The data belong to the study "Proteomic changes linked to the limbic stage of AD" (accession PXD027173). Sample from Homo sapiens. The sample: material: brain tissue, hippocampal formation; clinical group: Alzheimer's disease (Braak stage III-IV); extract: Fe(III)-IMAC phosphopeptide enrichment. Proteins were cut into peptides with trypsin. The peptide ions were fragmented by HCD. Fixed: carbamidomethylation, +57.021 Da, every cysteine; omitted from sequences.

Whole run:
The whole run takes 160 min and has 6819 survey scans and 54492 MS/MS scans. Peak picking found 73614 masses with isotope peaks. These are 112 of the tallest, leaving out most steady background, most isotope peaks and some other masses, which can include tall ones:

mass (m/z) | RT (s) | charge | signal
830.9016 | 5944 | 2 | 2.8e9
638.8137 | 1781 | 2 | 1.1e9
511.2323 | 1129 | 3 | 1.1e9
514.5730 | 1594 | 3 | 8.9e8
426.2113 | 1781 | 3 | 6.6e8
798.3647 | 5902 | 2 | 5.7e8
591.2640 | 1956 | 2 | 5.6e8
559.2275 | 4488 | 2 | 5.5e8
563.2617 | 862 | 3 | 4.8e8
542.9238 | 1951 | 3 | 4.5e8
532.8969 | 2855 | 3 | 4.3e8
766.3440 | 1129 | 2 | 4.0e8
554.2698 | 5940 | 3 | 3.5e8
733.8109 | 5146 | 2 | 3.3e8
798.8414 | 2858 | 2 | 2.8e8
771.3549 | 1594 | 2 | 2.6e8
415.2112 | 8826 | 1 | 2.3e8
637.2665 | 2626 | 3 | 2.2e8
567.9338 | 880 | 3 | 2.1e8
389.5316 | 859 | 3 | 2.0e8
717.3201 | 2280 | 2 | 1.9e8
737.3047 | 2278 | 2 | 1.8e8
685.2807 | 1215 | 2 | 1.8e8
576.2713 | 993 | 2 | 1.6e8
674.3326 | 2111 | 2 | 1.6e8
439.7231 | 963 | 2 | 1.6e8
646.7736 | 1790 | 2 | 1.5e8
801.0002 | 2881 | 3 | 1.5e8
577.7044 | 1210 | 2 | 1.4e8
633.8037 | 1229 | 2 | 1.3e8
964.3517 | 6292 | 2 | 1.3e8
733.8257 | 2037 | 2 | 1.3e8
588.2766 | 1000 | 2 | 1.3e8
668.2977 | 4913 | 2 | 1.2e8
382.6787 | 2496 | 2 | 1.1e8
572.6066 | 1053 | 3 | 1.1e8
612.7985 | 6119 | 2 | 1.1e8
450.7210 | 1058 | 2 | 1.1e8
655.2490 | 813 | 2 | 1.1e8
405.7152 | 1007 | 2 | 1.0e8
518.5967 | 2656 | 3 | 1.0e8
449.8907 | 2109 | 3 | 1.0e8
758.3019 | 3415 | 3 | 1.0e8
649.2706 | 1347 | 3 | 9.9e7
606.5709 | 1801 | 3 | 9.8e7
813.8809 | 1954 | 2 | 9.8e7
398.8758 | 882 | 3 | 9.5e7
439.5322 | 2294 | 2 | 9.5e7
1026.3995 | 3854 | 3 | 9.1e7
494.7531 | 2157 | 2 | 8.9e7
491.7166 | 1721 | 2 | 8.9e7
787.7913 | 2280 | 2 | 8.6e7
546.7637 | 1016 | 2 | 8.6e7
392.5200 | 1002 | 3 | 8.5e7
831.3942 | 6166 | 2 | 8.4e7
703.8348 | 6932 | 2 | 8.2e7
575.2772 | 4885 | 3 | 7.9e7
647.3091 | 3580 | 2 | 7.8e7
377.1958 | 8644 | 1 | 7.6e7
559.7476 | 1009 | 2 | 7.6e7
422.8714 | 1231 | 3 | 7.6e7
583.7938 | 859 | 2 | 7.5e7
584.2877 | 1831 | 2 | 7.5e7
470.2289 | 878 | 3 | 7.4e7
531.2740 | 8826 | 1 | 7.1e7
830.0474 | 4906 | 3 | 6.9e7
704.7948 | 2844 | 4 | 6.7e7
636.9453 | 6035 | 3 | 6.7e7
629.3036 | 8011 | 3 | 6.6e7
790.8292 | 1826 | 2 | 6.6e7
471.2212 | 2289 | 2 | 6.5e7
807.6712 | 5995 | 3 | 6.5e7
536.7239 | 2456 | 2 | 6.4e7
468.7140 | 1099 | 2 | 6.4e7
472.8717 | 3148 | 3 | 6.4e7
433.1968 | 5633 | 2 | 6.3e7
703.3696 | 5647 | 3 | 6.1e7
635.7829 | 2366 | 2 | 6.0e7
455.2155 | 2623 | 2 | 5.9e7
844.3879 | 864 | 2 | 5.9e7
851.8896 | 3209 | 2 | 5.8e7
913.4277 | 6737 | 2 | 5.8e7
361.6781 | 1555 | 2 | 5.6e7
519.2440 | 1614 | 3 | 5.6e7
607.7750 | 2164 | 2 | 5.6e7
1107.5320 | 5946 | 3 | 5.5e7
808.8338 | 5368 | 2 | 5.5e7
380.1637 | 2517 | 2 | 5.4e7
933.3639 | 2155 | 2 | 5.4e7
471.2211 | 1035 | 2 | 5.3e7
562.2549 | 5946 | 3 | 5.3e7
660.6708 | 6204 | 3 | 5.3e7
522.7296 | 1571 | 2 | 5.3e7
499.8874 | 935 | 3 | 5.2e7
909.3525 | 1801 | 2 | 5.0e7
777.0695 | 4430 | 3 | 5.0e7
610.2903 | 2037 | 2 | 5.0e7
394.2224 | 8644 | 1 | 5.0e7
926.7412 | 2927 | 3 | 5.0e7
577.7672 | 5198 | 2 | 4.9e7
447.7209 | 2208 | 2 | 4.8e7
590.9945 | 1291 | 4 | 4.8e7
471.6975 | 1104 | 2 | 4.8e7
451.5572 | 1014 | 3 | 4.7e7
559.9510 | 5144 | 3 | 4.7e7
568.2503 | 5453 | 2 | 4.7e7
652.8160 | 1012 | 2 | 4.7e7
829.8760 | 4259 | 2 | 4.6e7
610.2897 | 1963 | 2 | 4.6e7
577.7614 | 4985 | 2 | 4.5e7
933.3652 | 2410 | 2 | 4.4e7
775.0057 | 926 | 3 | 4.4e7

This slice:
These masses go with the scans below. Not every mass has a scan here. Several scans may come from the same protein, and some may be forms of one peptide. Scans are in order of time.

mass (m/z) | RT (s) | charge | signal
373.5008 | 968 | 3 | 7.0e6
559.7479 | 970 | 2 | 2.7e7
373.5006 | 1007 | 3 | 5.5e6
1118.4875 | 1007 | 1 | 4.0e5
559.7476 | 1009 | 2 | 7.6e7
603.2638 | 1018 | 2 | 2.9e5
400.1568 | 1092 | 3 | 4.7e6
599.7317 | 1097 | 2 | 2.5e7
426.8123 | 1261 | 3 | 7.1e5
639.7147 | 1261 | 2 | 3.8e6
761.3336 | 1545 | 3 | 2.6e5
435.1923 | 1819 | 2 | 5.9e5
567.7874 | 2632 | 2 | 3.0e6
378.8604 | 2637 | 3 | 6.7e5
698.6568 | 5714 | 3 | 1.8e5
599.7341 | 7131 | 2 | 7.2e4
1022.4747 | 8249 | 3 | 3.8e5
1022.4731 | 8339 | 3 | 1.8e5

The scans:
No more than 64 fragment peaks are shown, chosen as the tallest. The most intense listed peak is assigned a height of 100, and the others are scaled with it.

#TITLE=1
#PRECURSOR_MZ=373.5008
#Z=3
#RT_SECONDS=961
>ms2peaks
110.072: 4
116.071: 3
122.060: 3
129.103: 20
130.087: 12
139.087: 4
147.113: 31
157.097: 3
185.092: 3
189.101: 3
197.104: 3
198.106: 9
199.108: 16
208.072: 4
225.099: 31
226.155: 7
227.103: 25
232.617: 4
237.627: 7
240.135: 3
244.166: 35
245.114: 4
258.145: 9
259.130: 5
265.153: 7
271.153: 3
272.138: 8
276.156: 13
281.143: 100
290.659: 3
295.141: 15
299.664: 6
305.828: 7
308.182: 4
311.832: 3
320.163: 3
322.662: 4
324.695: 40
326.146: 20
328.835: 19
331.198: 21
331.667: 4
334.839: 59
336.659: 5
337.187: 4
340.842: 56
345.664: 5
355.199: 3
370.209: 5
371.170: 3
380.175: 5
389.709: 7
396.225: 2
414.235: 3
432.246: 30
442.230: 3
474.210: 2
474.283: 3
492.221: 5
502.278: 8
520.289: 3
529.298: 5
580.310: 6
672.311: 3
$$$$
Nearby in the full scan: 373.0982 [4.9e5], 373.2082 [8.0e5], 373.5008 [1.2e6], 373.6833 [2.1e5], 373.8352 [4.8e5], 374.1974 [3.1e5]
Sequence: SHTPS[Phospho]PTSPK (firm)
Protein: Adenylyl cyclase-associated protein 2 (CAP2, P40123)
Annotation: 110.07 imm. H; 129.10 y1-H2O; 130.09 y1-NH3; 147.11 y1; 157.10 y3-H2O++; 197.10 a2; 225.10 b2; 226.16 y2-H2O; 244.17 y2; 265.15 y5++; 295.14 b6-H3PO4++; 299.66 y6-H3PO4++; 326.15 b3; 331.20 y3; 340.84 precursor-H3PO4+++; 345.66 b7-H3PO4++; 414.24 y4-H2O; 432.25 y4; 492.22 b5-H3PO4; 529.30 y5

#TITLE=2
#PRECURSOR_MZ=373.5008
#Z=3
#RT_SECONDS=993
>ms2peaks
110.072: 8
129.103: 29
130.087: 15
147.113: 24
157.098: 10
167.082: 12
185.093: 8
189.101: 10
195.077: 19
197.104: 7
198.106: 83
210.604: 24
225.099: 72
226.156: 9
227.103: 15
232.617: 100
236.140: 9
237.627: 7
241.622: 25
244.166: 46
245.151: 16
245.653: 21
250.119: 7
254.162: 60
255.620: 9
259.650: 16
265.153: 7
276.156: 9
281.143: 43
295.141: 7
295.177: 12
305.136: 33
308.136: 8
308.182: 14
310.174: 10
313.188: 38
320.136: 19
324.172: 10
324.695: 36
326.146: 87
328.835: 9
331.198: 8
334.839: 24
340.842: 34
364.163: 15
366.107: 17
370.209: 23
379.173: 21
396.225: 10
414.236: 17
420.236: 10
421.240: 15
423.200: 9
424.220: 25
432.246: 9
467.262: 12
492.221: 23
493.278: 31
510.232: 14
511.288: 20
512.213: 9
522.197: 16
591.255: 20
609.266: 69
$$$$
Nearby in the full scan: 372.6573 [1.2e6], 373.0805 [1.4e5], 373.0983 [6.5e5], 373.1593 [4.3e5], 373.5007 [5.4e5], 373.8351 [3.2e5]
The same precursor as scan 1. A modification may sit on another residue here, which would move the fragments between the two sites. The peaks in common include that scan's b2, b3, y1 and y2.
Sequence: SHTPSPTS[Phospho]PK (good)
Protein: Adenylyl cyclase-associated protein 2 (CAP2, P40123)
Annotation: 110.07 imm. H; 129.10 y1-H2O; 130.09 y1-NH3; 147.11 y1; 157.10 y3-H3PO4++; 197.10 a2; 225.10 b2; 226.16 y2-H2O; 244.17 y2; 255.62 b5++; 295.14 b6-H2O++; 305.14 y5++; 308.14 b3-H2O; 313.19 y3-H3PO4; 326.15 b3; 340.84 precursor-H3PO4+++; 366.11 int. PTS[Phospho]; 414.24 y4-H3PO4; 423.20 b4; 492.22 b5-H2O; 510.23 b5; 511.29 y5-H3PO4; 512.21 y4; 591.26 y5-H2O; 609.27 y5

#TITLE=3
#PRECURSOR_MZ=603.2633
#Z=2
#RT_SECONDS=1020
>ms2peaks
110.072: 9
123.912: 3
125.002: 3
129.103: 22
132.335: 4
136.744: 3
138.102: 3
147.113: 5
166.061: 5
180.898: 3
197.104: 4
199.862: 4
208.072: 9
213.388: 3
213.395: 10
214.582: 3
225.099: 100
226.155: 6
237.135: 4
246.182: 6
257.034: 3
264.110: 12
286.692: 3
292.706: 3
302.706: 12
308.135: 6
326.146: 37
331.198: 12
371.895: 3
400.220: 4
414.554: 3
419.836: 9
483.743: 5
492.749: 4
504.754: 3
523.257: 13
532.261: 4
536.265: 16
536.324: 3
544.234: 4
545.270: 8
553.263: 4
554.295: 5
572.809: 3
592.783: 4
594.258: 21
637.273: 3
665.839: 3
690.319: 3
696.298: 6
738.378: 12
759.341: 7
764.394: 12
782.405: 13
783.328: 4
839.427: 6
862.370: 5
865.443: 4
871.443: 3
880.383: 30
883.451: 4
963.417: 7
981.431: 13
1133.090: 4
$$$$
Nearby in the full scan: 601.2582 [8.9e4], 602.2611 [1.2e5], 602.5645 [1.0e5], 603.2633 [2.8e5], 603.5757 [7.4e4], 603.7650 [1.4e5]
Compared with scan 1, the neutral mass is about 87.03 Da heavier. Recurring here: that scan's b2 and b3. Moved by the same mass: scan 1's y2 to 331.20 (y3 here).
Sequence: SHTPSPTS[Phospho]PKS (good)
Protein: Adenylyl cyclase-associated protein 2 (CAP2, P40123)
Annotation: 110.07 imm. H; 197.10 a2; 225.10 b2; 226.16 int. PK; 308.14 b3-H2O; 326.15 b3; 331.20 y3; 400.22 y4-H3PO4; 594.26 precursor-H2O++; 690.32 b7-H2O; 696.30 y6; 782.41 y8-H3PO4; 783.33 y7; 862.37 y8-H2O; 880.38 y8; 883.45 y9-H3PO4; 963.42 y9-H2O; 981.43 y9

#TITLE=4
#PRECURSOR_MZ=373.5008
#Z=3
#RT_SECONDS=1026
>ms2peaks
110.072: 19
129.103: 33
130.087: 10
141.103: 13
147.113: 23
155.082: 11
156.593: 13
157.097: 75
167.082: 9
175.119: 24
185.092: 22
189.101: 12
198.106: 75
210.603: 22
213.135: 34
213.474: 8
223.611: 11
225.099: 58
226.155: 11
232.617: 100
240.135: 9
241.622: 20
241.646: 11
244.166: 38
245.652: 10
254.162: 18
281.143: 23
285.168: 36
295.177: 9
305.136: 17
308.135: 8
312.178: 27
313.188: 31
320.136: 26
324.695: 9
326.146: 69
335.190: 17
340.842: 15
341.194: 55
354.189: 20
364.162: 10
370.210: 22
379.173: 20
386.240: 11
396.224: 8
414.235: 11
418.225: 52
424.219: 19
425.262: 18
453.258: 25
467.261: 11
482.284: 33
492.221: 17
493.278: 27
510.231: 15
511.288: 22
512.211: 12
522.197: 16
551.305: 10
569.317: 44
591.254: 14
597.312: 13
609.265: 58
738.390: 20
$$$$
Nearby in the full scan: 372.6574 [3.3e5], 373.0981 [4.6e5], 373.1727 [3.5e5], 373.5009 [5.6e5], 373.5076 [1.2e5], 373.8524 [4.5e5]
Same precursor as scan 1. A modification may sit on another residue here, which would move the fragments between the two sites. Recurring here: scan 1's b2, b3, y1 and y2.
Sequence: SHTPSPTS[Phospho]PK (firm)
Protein: Adenylyl cyclase-associated protein 2 (CAP2, P40123)
Annotation: 110.07 imm. H; 129.10 y1-H2O; 130.09 y1-NH3; 147.11 y1; 157.10 y3-H3PO4++; 225.10 b2; 226.16 y2-H2O; 244.17 y2; 305.14 y5++; 308.14 b3-H2O; 313.19 y3-H3PO4; 326.15 b3; 340.84 precursor-H3PO4+++; 414.24 y4-H3PO4; 492.22 b5-H2O; 510.23 b5; 511.29 y5-H3PO4; 512.21 y4; 591.25 y5-H2O; 609.27 y5

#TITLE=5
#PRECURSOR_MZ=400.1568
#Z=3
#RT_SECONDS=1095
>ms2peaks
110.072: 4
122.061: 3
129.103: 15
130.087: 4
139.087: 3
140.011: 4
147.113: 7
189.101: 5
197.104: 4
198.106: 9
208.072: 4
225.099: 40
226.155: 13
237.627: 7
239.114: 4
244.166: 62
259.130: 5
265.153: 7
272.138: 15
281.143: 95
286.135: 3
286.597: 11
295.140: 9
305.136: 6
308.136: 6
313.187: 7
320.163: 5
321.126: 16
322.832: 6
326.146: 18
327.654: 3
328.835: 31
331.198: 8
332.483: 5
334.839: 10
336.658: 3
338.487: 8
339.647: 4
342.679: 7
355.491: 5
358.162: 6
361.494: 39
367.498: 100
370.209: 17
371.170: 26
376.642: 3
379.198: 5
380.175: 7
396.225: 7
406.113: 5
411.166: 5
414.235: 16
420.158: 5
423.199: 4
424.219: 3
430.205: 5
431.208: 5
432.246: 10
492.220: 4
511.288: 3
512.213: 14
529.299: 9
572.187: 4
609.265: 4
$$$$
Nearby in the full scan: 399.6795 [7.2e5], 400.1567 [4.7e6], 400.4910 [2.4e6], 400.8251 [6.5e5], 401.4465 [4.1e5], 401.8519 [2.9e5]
Relative to scan 1, the neutral mass is about 79.97 Da heavier. Recurring here: scan 1's b2, b3, y1 and y2. Moved by the same mass, divided by the ion's charge: scan 1's y3 to 411.17, y4 to 512.21, y5 to 609.27, y5++ to 305.14.
Sequence: SHTPS[Phospho]PTS[Phospho]PK (fair); alternatively SHTPS[Phospho]PT[Phospho]SPK (speculative)
Protein: Adenylyl cyclase-associated protein 2 (CAP2, P40123)
Annotation (top candidate): 110.07 imm. H; 129.10 y1-H2O; 130.09 y1-NH3; 147.11 y1; 197.10 a2; 225.10 b2; 226.16 y2-H2O; 239.11 int. HT; 244.17 y2; 286.60 b5-H2O++; 295.14 b6-H3PO4++; 305.14 y5++; 308.14 b3-H2O; 313.19 y3-H3PO4; 326.15 b3; 339.65 y6-H3PO4++; 367.50 precursor-H3PO4+++; 411.17 y3; 414.24 y4-H3PO4; 423.20 b4; 492.22 b5-H3PO4; 511.29 y5-H3PO4; 512.21 y4; 572.19 b5-H2O; 609.27 y5

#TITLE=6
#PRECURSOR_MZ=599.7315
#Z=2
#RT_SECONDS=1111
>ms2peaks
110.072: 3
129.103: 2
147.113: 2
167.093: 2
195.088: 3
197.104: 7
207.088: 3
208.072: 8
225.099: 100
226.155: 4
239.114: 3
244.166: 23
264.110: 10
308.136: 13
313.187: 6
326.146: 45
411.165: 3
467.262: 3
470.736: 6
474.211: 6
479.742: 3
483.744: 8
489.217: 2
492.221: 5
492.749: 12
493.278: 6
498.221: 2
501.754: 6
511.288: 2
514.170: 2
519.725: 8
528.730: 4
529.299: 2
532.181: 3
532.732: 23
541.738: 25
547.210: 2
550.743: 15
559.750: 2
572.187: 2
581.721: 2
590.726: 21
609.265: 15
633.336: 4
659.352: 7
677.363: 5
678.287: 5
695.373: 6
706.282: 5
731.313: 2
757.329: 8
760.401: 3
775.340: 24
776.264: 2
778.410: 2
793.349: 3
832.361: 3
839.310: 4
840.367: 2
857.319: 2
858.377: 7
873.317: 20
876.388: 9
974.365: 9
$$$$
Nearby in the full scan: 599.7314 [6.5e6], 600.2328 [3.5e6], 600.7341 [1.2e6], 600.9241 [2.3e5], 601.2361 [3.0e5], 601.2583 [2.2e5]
Against scan 1, the neutral mass is about 79.97 Da heavier. Recurring here: scan 1's b2, b3, y1 and y2. Moved by the same mass: that scan's y3 to 411.17, y5 to 609.27.
Sequence: SHTPS[Phospho]PTS[Phospho]PK (firm)
Protein: Adenylyl cyclase-associated protein 2 (CAP2, P40123)
Annotation: 110.07 imm. H; 129.10 y1-H2O; 147.11 y1; 197.10 a2; 207.09 b2-H2O; 225.10 b2; 226.16 y2-H2O; 239.11 int. HT; 244.17 y2; 308.14 b3-H2O; 313.19 y3-H3PO4; 326.15 b3; 411.17 y3; 492.22 b5-H3PO4; 511.29 y5-H3PO4; 547.21 y9-H2O++; 550.74 precursor-H3PO4++; 572.19 b5-H2O; 590.73 precursor-H2O++; 609.27 y5; 678.29 y6-H3PO4; 775.34 y7-H3PO4; 776.26 y6; 857.32 b8-H3PO4; 873.32 y7; 876.39 y8-H3PO4; 974.37 y8

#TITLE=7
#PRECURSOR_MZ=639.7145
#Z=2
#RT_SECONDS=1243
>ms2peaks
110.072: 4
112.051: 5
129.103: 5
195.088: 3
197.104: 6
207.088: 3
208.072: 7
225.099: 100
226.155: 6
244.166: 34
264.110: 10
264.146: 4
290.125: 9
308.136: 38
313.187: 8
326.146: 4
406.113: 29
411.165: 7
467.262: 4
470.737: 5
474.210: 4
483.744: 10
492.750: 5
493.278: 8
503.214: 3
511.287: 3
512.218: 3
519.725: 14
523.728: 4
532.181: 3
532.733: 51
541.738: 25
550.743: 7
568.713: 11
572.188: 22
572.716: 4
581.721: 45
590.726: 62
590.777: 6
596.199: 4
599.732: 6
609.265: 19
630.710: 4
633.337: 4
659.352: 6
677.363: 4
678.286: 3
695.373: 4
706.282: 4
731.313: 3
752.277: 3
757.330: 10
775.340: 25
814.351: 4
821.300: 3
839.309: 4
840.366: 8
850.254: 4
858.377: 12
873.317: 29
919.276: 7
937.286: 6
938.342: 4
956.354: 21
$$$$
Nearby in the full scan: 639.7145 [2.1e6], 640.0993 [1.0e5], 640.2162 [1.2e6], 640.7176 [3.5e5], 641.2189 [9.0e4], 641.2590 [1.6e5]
Relative to scan 6, this peptide measures about 79.97 Da heavier. Recurring here: scan 6's b2, y2, y3, y5 and y7. Moved by the same mass: that scan's b3 to 406.11.
Sequence: SHT[Phospho]PS[Phospho]PTS[Phospho]PK (firm)
Protein: Adenylyl cyclase-associated protein 2 (CAP2, P40123)
Annotation: 110.07 imm. H; 129.10 y1-H2O; 197.10 a2; 207.09 b2-H2O; 225.10 b2; 226.16 y2-H2O; 244.17 y2; 308.14 b3-H3PO4; 313.19 y3-H3PO4; 406.11 b3; 411.17 y3; 511.29 y5-H3PO4; 572.19 b5-H3PO4; 590.73 precursor-H3PO4++; 596.20 y9++; 609.27 y5; 630.71 precursor-H2O++; 678.29 y6-H3PO4; 775.34 y7-H3PO4; 850.25 b7-H2O; 873.32 y7; 937.29 b8-H3PO4; 956.35 y8-H3PO4

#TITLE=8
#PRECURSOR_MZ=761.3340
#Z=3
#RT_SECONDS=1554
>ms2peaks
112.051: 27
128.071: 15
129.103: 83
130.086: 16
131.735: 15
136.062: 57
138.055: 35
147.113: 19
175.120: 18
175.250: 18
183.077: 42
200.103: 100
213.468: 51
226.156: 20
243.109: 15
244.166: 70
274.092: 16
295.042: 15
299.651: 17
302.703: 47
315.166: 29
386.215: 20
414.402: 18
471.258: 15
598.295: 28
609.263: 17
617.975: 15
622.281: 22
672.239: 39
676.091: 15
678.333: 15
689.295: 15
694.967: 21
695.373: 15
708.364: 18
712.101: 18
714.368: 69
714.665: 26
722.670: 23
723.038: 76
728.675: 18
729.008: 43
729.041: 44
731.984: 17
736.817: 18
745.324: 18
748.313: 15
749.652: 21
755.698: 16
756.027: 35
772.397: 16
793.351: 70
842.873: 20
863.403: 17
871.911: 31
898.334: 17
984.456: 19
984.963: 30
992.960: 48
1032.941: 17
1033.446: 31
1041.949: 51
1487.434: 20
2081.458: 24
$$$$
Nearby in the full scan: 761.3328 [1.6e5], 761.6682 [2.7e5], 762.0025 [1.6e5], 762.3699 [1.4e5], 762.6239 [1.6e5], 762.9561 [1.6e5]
Sequence: AQGGQTQSPTKSHT[Phospho]PSPTS[Phospho]PK (speculative); alternatively AQGGQTQSPTKS[Phospho]HTPSPTS[Phospho]PK (speculative); alternatively AQGGQTQS[Phospho]PTKSHTPSPTS[Phospho]PK (speculative); alternatively AQGGQTQSPT[Phospho]KSHTPSPTS[Phospho]PK (speculative)
Protein: Adenylyl cyclase-associated protein 2 (CAP2, P40123), if the peptide is right
Annotation (top candidate): 129.10 y1-H2O; 130.09 y1-NH3; 147.11 y1; 183.08 b2-NH3; 200.10 b2; 226.16 y2-H2O; 243.11 int. QGG; 244.17 y2; 609.26 y5; 694.97 y19+++; 695.37 y7-H3PO4; 728.68 precursor-H3PO4+++; 729.01 precursor-H3PO4+++ isotope; 736.82 b14-NH3++; 745.32 b14++; 793.35 y7; 871.91 y16-H3PO4++; 992.96 y19-H3PO4++; 1032.94 y19-H2O++; 1033.45 y19-NH3++; 1041.95 y19++

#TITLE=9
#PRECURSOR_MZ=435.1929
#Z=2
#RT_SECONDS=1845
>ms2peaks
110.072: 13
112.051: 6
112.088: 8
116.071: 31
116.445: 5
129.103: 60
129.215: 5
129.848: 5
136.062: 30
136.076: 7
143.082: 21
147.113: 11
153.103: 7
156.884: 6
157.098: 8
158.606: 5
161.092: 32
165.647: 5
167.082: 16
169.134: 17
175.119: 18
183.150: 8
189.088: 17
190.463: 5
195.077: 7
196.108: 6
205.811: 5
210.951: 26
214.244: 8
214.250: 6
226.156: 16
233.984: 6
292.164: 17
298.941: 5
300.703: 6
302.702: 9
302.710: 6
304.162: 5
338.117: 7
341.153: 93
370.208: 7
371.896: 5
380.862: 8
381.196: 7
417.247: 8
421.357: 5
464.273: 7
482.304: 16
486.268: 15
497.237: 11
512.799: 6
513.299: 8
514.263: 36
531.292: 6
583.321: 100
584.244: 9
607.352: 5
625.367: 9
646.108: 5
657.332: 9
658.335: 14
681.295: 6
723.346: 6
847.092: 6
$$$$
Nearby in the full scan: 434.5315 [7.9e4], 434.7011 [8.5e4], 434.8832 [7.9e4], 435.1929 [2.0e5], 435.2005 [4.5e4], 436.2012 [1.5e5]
Sequence: STPS[Phospho]LER (firm)
Protein: IQ motif and SEC7 domain-containing protein 1 (IQSEC1, Q6DN90)
Annotation: 112.09 imm. R-NH3; 161.09 a2; 175.12 y1; 189.09 b2; 292.16 y5-H3PO4++; 304.16 y2; 341.15 y5++; 417.25 y3; 486.27 y4-H3PO4; 583.32 y5-H3PO4; 584.24 y4; 681.30 y5

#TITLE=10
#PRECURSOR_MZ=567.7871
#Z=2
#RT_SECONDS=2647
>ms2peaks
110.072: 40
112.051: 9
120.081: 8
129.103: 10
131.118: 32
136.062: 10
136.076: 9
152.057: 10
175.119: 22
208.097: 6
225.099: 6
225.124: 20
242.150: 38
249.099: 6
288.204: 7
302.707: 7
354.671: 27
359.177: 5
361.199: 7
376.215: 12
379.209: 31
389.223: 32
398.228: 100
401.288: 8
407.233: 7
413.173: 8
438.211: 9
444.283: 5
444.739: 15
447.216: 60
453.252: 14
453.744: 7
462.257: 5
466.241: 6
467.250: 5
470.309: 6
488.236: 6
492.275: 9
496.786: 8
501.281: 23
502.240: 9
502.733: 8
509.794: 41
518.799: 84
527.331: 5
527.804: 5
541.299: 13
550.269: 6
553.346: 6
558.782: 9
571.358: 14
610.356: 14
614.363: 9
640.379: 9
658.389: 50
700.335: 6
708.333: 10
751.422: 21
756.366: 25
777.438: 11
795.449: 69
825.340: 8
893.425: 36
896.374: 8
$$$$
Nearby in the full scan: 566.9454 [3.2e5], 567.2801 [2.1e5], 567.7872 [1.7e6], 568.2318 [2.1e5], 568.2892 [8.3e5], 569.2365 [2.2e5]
Sequence: LQHSTS[Phospho]ILR (good); alternatively LQHST[Phospho]SILR (speculative)
Protein: IQ motif and SEC7 domain-containing protein 1 (IQSEC1, Q6DN90)
Annotation (top candidate): 110.07 imm. H; 175.12 y1; 225.10 int. HS; 225.12 b2-NH3; 242.15 b2; 288.20 y2; 361.20 b3-H2O; 379.21 b3; 398.23 y7-H3PO4++; 401.29 y3; 438.21 y7-H2O++; 447.22 y7++; 462.26 y8-H3PO4++; 466.24 b4; 470.31 y4-H3PO4; 502.24 y8-H2O++; 502.73 y8-NH3++; 518.80 precursor-H3PO4++; 558.78 precursor-H2O++; 571.36 y5-H3PO4; 658.39 y6-H3PO4; 756.37 y6; 795.45 y7-H3PO4; 893.43 y7

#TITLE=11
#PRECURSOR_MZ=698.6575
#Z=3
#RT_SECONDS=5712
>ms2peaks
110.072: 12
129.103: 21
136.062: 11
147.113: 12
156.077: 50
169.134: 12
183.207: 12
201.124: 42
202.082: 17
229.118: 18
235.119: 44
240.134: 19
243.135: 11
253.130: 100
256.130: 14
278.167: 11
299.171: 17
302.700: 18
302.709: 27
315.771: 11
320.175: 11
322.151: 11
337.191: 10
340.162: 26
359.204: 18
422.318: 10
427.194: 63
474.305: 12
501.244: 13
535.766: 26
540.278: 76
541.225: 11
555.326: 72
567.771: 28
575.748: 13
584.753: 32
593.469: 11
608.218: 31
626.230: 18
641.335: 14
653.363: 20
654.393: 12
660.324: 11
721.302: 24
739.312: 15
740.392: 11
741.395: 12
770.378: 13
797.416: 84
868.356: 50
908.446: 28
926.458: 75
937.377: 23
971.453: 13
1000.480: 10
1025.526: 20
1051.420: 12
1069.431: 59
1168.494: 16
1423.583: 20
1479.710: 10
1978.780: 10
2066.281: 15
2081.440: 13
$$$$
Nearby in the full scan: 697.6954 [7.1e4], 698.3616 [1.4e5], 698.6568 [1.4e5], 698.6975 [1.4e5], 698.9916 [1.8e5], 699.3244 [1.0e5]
Sequence: RSS[Phospho]AGSLESNVEGSIISSPH (tentative); alternatively RS[Phospho]SAGSLESNVEGSIISSPH (tentative)
Protein: a variant or close relative of IQ motif and SEC7 domain-containing protein 1 (IQSEC1, Q6DN90)
Annotation (top candidate): 110.07 imm. H; 156.08 y1; 201.12 int. SL; 202.08 int. SN; 229.12 int. VE; 235.12 y2-H2O; 243.14 int. LE; 253.13 y2; 322.15 y3-H2O; 340.16 y3; 427.19 y4; 535.77 b11-H3PO4++; 540.28 y5; 575.75 b11-H2O++; 584.75 b11++; 608.22 b6-H2O; 626.23 b6; 641.34 b7-H3PO4; 653.36 y6; 721.30 b14++; 739.31 b7; 740.39 y7; 770.38 b8-H3PO4; 797.42 y8; 868.36 b8; 908.45 y9-H2O; 926.46 y9; 937.38 b9-H2O; 971.45 b10-H3PO4; 1025.53 y10; 1051.42 b10-H2O; 1069.43 b10; 1168.49 b11; 1423.58 b14-H2O

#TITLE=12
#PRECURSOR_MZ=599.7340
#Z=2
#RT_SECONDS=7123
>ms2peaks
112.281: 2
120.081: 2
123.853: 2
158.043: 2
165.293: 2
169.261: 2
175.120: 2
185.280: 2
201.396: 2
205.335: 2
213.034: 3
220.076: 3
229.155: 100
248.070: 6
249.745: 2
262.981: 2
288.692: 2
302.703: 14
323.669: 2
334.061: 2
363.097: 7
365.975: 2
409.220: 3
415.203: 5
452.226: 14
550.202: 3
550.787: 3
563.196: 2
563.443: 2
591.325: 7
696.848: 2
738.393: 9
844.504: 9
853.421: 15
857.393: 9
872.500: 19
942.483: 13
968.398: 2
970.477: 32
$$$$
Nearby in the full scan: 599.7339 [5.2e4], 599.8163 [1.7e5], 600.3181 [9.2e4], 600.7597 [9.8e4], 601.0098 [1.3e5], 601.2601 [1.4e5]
Sequence: SCDFLS[Phospho]SFR (good)
Protein: Serpin B6 (SERPINB6, P35237)
Annotation: 120.08 imm. F; 175.12 y1; 220.08 a2; 248.07 b2; 363.10 b3; 409.22 y3; 591.33 y5-H3PO4; 738.39 y6-H3PO4; 853.42 y7-H3PO4

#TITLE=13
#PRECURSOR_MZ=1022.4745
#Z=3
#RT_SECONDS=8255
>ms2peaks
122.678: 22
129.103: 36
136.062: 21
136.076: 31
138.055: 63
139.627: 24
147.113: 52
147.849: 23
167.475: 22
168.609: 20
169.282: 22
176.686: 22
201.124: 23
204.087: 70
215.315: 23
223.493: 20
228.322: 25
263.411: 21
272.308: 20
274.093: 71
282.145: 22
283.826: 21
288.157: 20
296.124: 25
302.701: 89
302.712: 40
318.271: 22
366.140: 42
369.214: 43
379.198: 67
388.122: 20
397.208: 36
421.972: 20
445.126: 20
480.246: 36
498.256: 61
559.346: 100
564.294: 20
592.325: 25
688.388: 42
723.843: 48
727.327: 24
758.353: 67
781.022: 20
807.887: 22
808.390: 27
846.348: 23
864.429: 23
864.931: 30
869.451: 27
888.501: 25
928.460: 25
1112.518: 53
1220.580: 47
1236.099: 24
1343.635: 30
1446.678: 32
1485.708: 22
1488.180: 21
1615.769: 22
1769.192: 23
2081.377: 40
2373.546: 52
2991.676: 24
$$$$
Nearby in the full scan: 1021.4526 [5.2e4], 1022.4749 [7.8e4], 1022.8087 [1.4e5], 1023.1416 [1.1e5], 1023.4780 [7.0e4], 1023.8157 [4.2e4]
Sequence: [Gln->pyro-Glu]-QVSVTNDGSQLGALVS[Phospho]PECGDLSEPTTLK (good)
Protein: IQ motif and SEC7 domain-containing protein 1 (IQSEC1, Q6DN90)
Annotation: 129.10 y1-H2O; 147.11 y1; 288.16 int. SVT; 369.21 a4; 379.20 b4-H2O; 397.21 b4; 480.25 b5-H2O; 498.26 b5; 559.35 y5; 688.39 y6; 723.84 y13++; 727.33 b7; 758.35 y14-H3PO4++; 807.89 y15-H3PO4++; 808.39 y15-H3PO4++ isotope; 864.43 y16-H3PO4++; 864.93 y16-H3PO4++ isotope; 888.50 y8; 928.46 y18-H3PO4++; 1112.52 b11; 1220.58 y11; 1446.68 y13

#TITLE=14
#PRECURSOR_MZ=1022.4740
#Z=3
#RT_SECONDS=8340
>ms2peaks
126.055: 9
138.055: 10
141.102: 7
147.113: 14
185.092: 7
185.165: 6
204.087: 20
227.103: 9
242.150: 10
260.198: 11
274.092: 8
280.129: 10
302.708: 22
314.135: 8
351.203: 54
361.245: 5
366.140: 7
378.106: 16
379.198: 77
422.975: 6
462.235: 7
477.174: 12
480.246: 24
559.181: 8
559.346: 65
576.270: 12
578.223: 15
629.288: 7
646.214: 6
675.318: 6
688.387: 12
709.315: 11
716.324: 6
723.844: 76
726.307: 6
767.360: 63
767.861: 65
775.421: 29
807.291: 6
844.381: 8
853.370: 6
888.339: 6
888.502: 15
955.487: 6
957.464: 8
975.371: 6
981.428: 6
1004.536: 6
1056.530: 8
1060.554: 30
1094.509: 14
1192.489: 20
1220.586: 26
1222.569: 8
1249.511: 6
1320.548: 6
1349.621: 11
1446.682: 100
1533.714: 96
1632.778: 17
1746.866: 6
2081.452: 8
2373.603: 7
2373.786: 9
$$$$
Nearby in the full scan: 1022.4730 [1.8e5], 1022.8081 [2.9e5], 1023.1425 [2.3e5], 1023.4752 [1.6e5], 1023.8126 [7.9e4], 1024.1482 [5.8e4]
The same precursor as scan 13. A modification may sit on another residue here, which would move the fragments between the two sites. Shared peaks include that scan's y1, y5, y6, y8, y11, y13 and y13++.
Sequence: [Gln->pyro-Glu]-QVS[Phospho]VTNDGSQLGALVSPECGDLSEPTTLK (firm)
Protein: IQ motif and SEC7 domain-containing protein 1 (IQSEC1, Q6DN90)
Annotation: 147.11 y1; 185.09 int. SP; 227.10 int. PE; 242.15 int. QL; 260.20 y2; 280.13 b3-H3PO4; 314.14 int. SPE; 361.25 y3; 366.14 int. VS[Phospho]V; 378.11 b3; 379.20 b4-H3PO4; 477.17 b4; 480.25 b5-H3PO4; 559.18 int. PECGD; 559.35 y5; 578.22 b5; 675.32 y12++; 688.39 y6; 709.32 b7-H3PO4; 723.84 y13++; 767.36 y14++; 767.86 y14++ isotope; 775.42 y7; 807.29 b7; 853.37 b9-H3PO4; 888.50 y8; 981.43 b10-H3PO4; 1060.55 y10; 1094.51 b11-H3PO4; 1192.49 b11; 1220.59 y11; 1222.57 b13-H3PO4; 1249.51 b12; 1320.55 b13; 1349.62 y12; 1446.68 y13; 1533.71 y14; 1632.78 y15

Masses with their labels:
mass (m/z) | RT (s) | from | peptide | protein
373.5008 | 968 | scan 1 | SHTPS[Phospho]PTSPK | CAP2
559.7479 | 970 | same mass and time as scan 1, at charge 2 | SHTPS[Phospho]PTSPK | CAP2
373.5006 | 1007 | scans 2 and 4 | SHTPSPTS[Phospho]PK | CAP2
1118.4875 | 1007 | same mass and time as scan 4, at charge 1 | SHTPSPTS[Phospho]PK | CAP2
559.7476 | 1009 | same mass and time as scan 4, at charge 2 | SHTPSPTS[Phospho]PK | CAP2
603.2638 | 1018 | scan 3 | SHTPSPTS[Phospho]PKS | CAP2
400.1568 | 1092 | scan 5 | SHTPS[Phospho]PTS[Phospho]PK (site uncertain) | CAP2
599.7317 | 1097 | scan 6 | SHTPS[Phospho]PTS[Phospho]PK | CAP2
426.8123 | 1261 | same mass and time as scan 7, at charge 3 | SHT[Phospho]PS[Phospho]PTS[Phospho]PK | CAP2
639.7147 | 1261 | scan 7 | SHT[Phospho]PS[Phospho]PTS[Phospho]PK | CAP2
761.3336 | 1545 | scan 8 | AQGGQTQSPTKSHT[Phospho]PSPTS[Phospho]PK (only a guess) | CAP2, if the peptide is right
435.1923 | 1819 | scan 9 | STPS[Phospho]LER | IQSEC1
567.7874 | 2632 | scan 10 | LQHSTS[Phospho]ILR (site uncertain) | IQSEC1
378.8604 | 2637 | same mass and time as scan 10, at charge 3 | LQHSTS[Phospho]ILR (site uncertain) | IQSEC1
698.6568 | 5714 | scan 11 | RSS[Phospho]AGSLESNVEGSIISSPH (site uncertain) | a variant or close relative of IQSEC1
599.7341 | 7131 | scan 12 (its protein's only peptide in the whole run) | SCDFLS[Phospho]SFR | SERPINB6 (rests on one peptide)
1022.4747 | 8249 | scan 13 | [Gln->pyro-Glu]-QVSVTNDGSQLGALVS[Phospho]PECGDLSEPTTLK | IQSEC1
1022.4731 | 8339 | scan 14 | [Gln->pyro-Glu]-QVS[Phospho]VTNDGSQLGALVSPECGDLSEPTTLK | IQSEC1

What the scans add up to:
- Scans 1, 2, 3, 4, 5, 6 and 7: 2 peptides of Adenylyl cyclase-associated protein 2 (CAP2, P40123). These scans cover residues 305-315 of its 477 residues. Scan 8 may belong here too.
- Scans 9, 10, 11, 13 and 14: 4 peptides of IQ motif and SEC7 domain-containing protein 1 (IQSEC1, Q6DN90) or of its close relatives.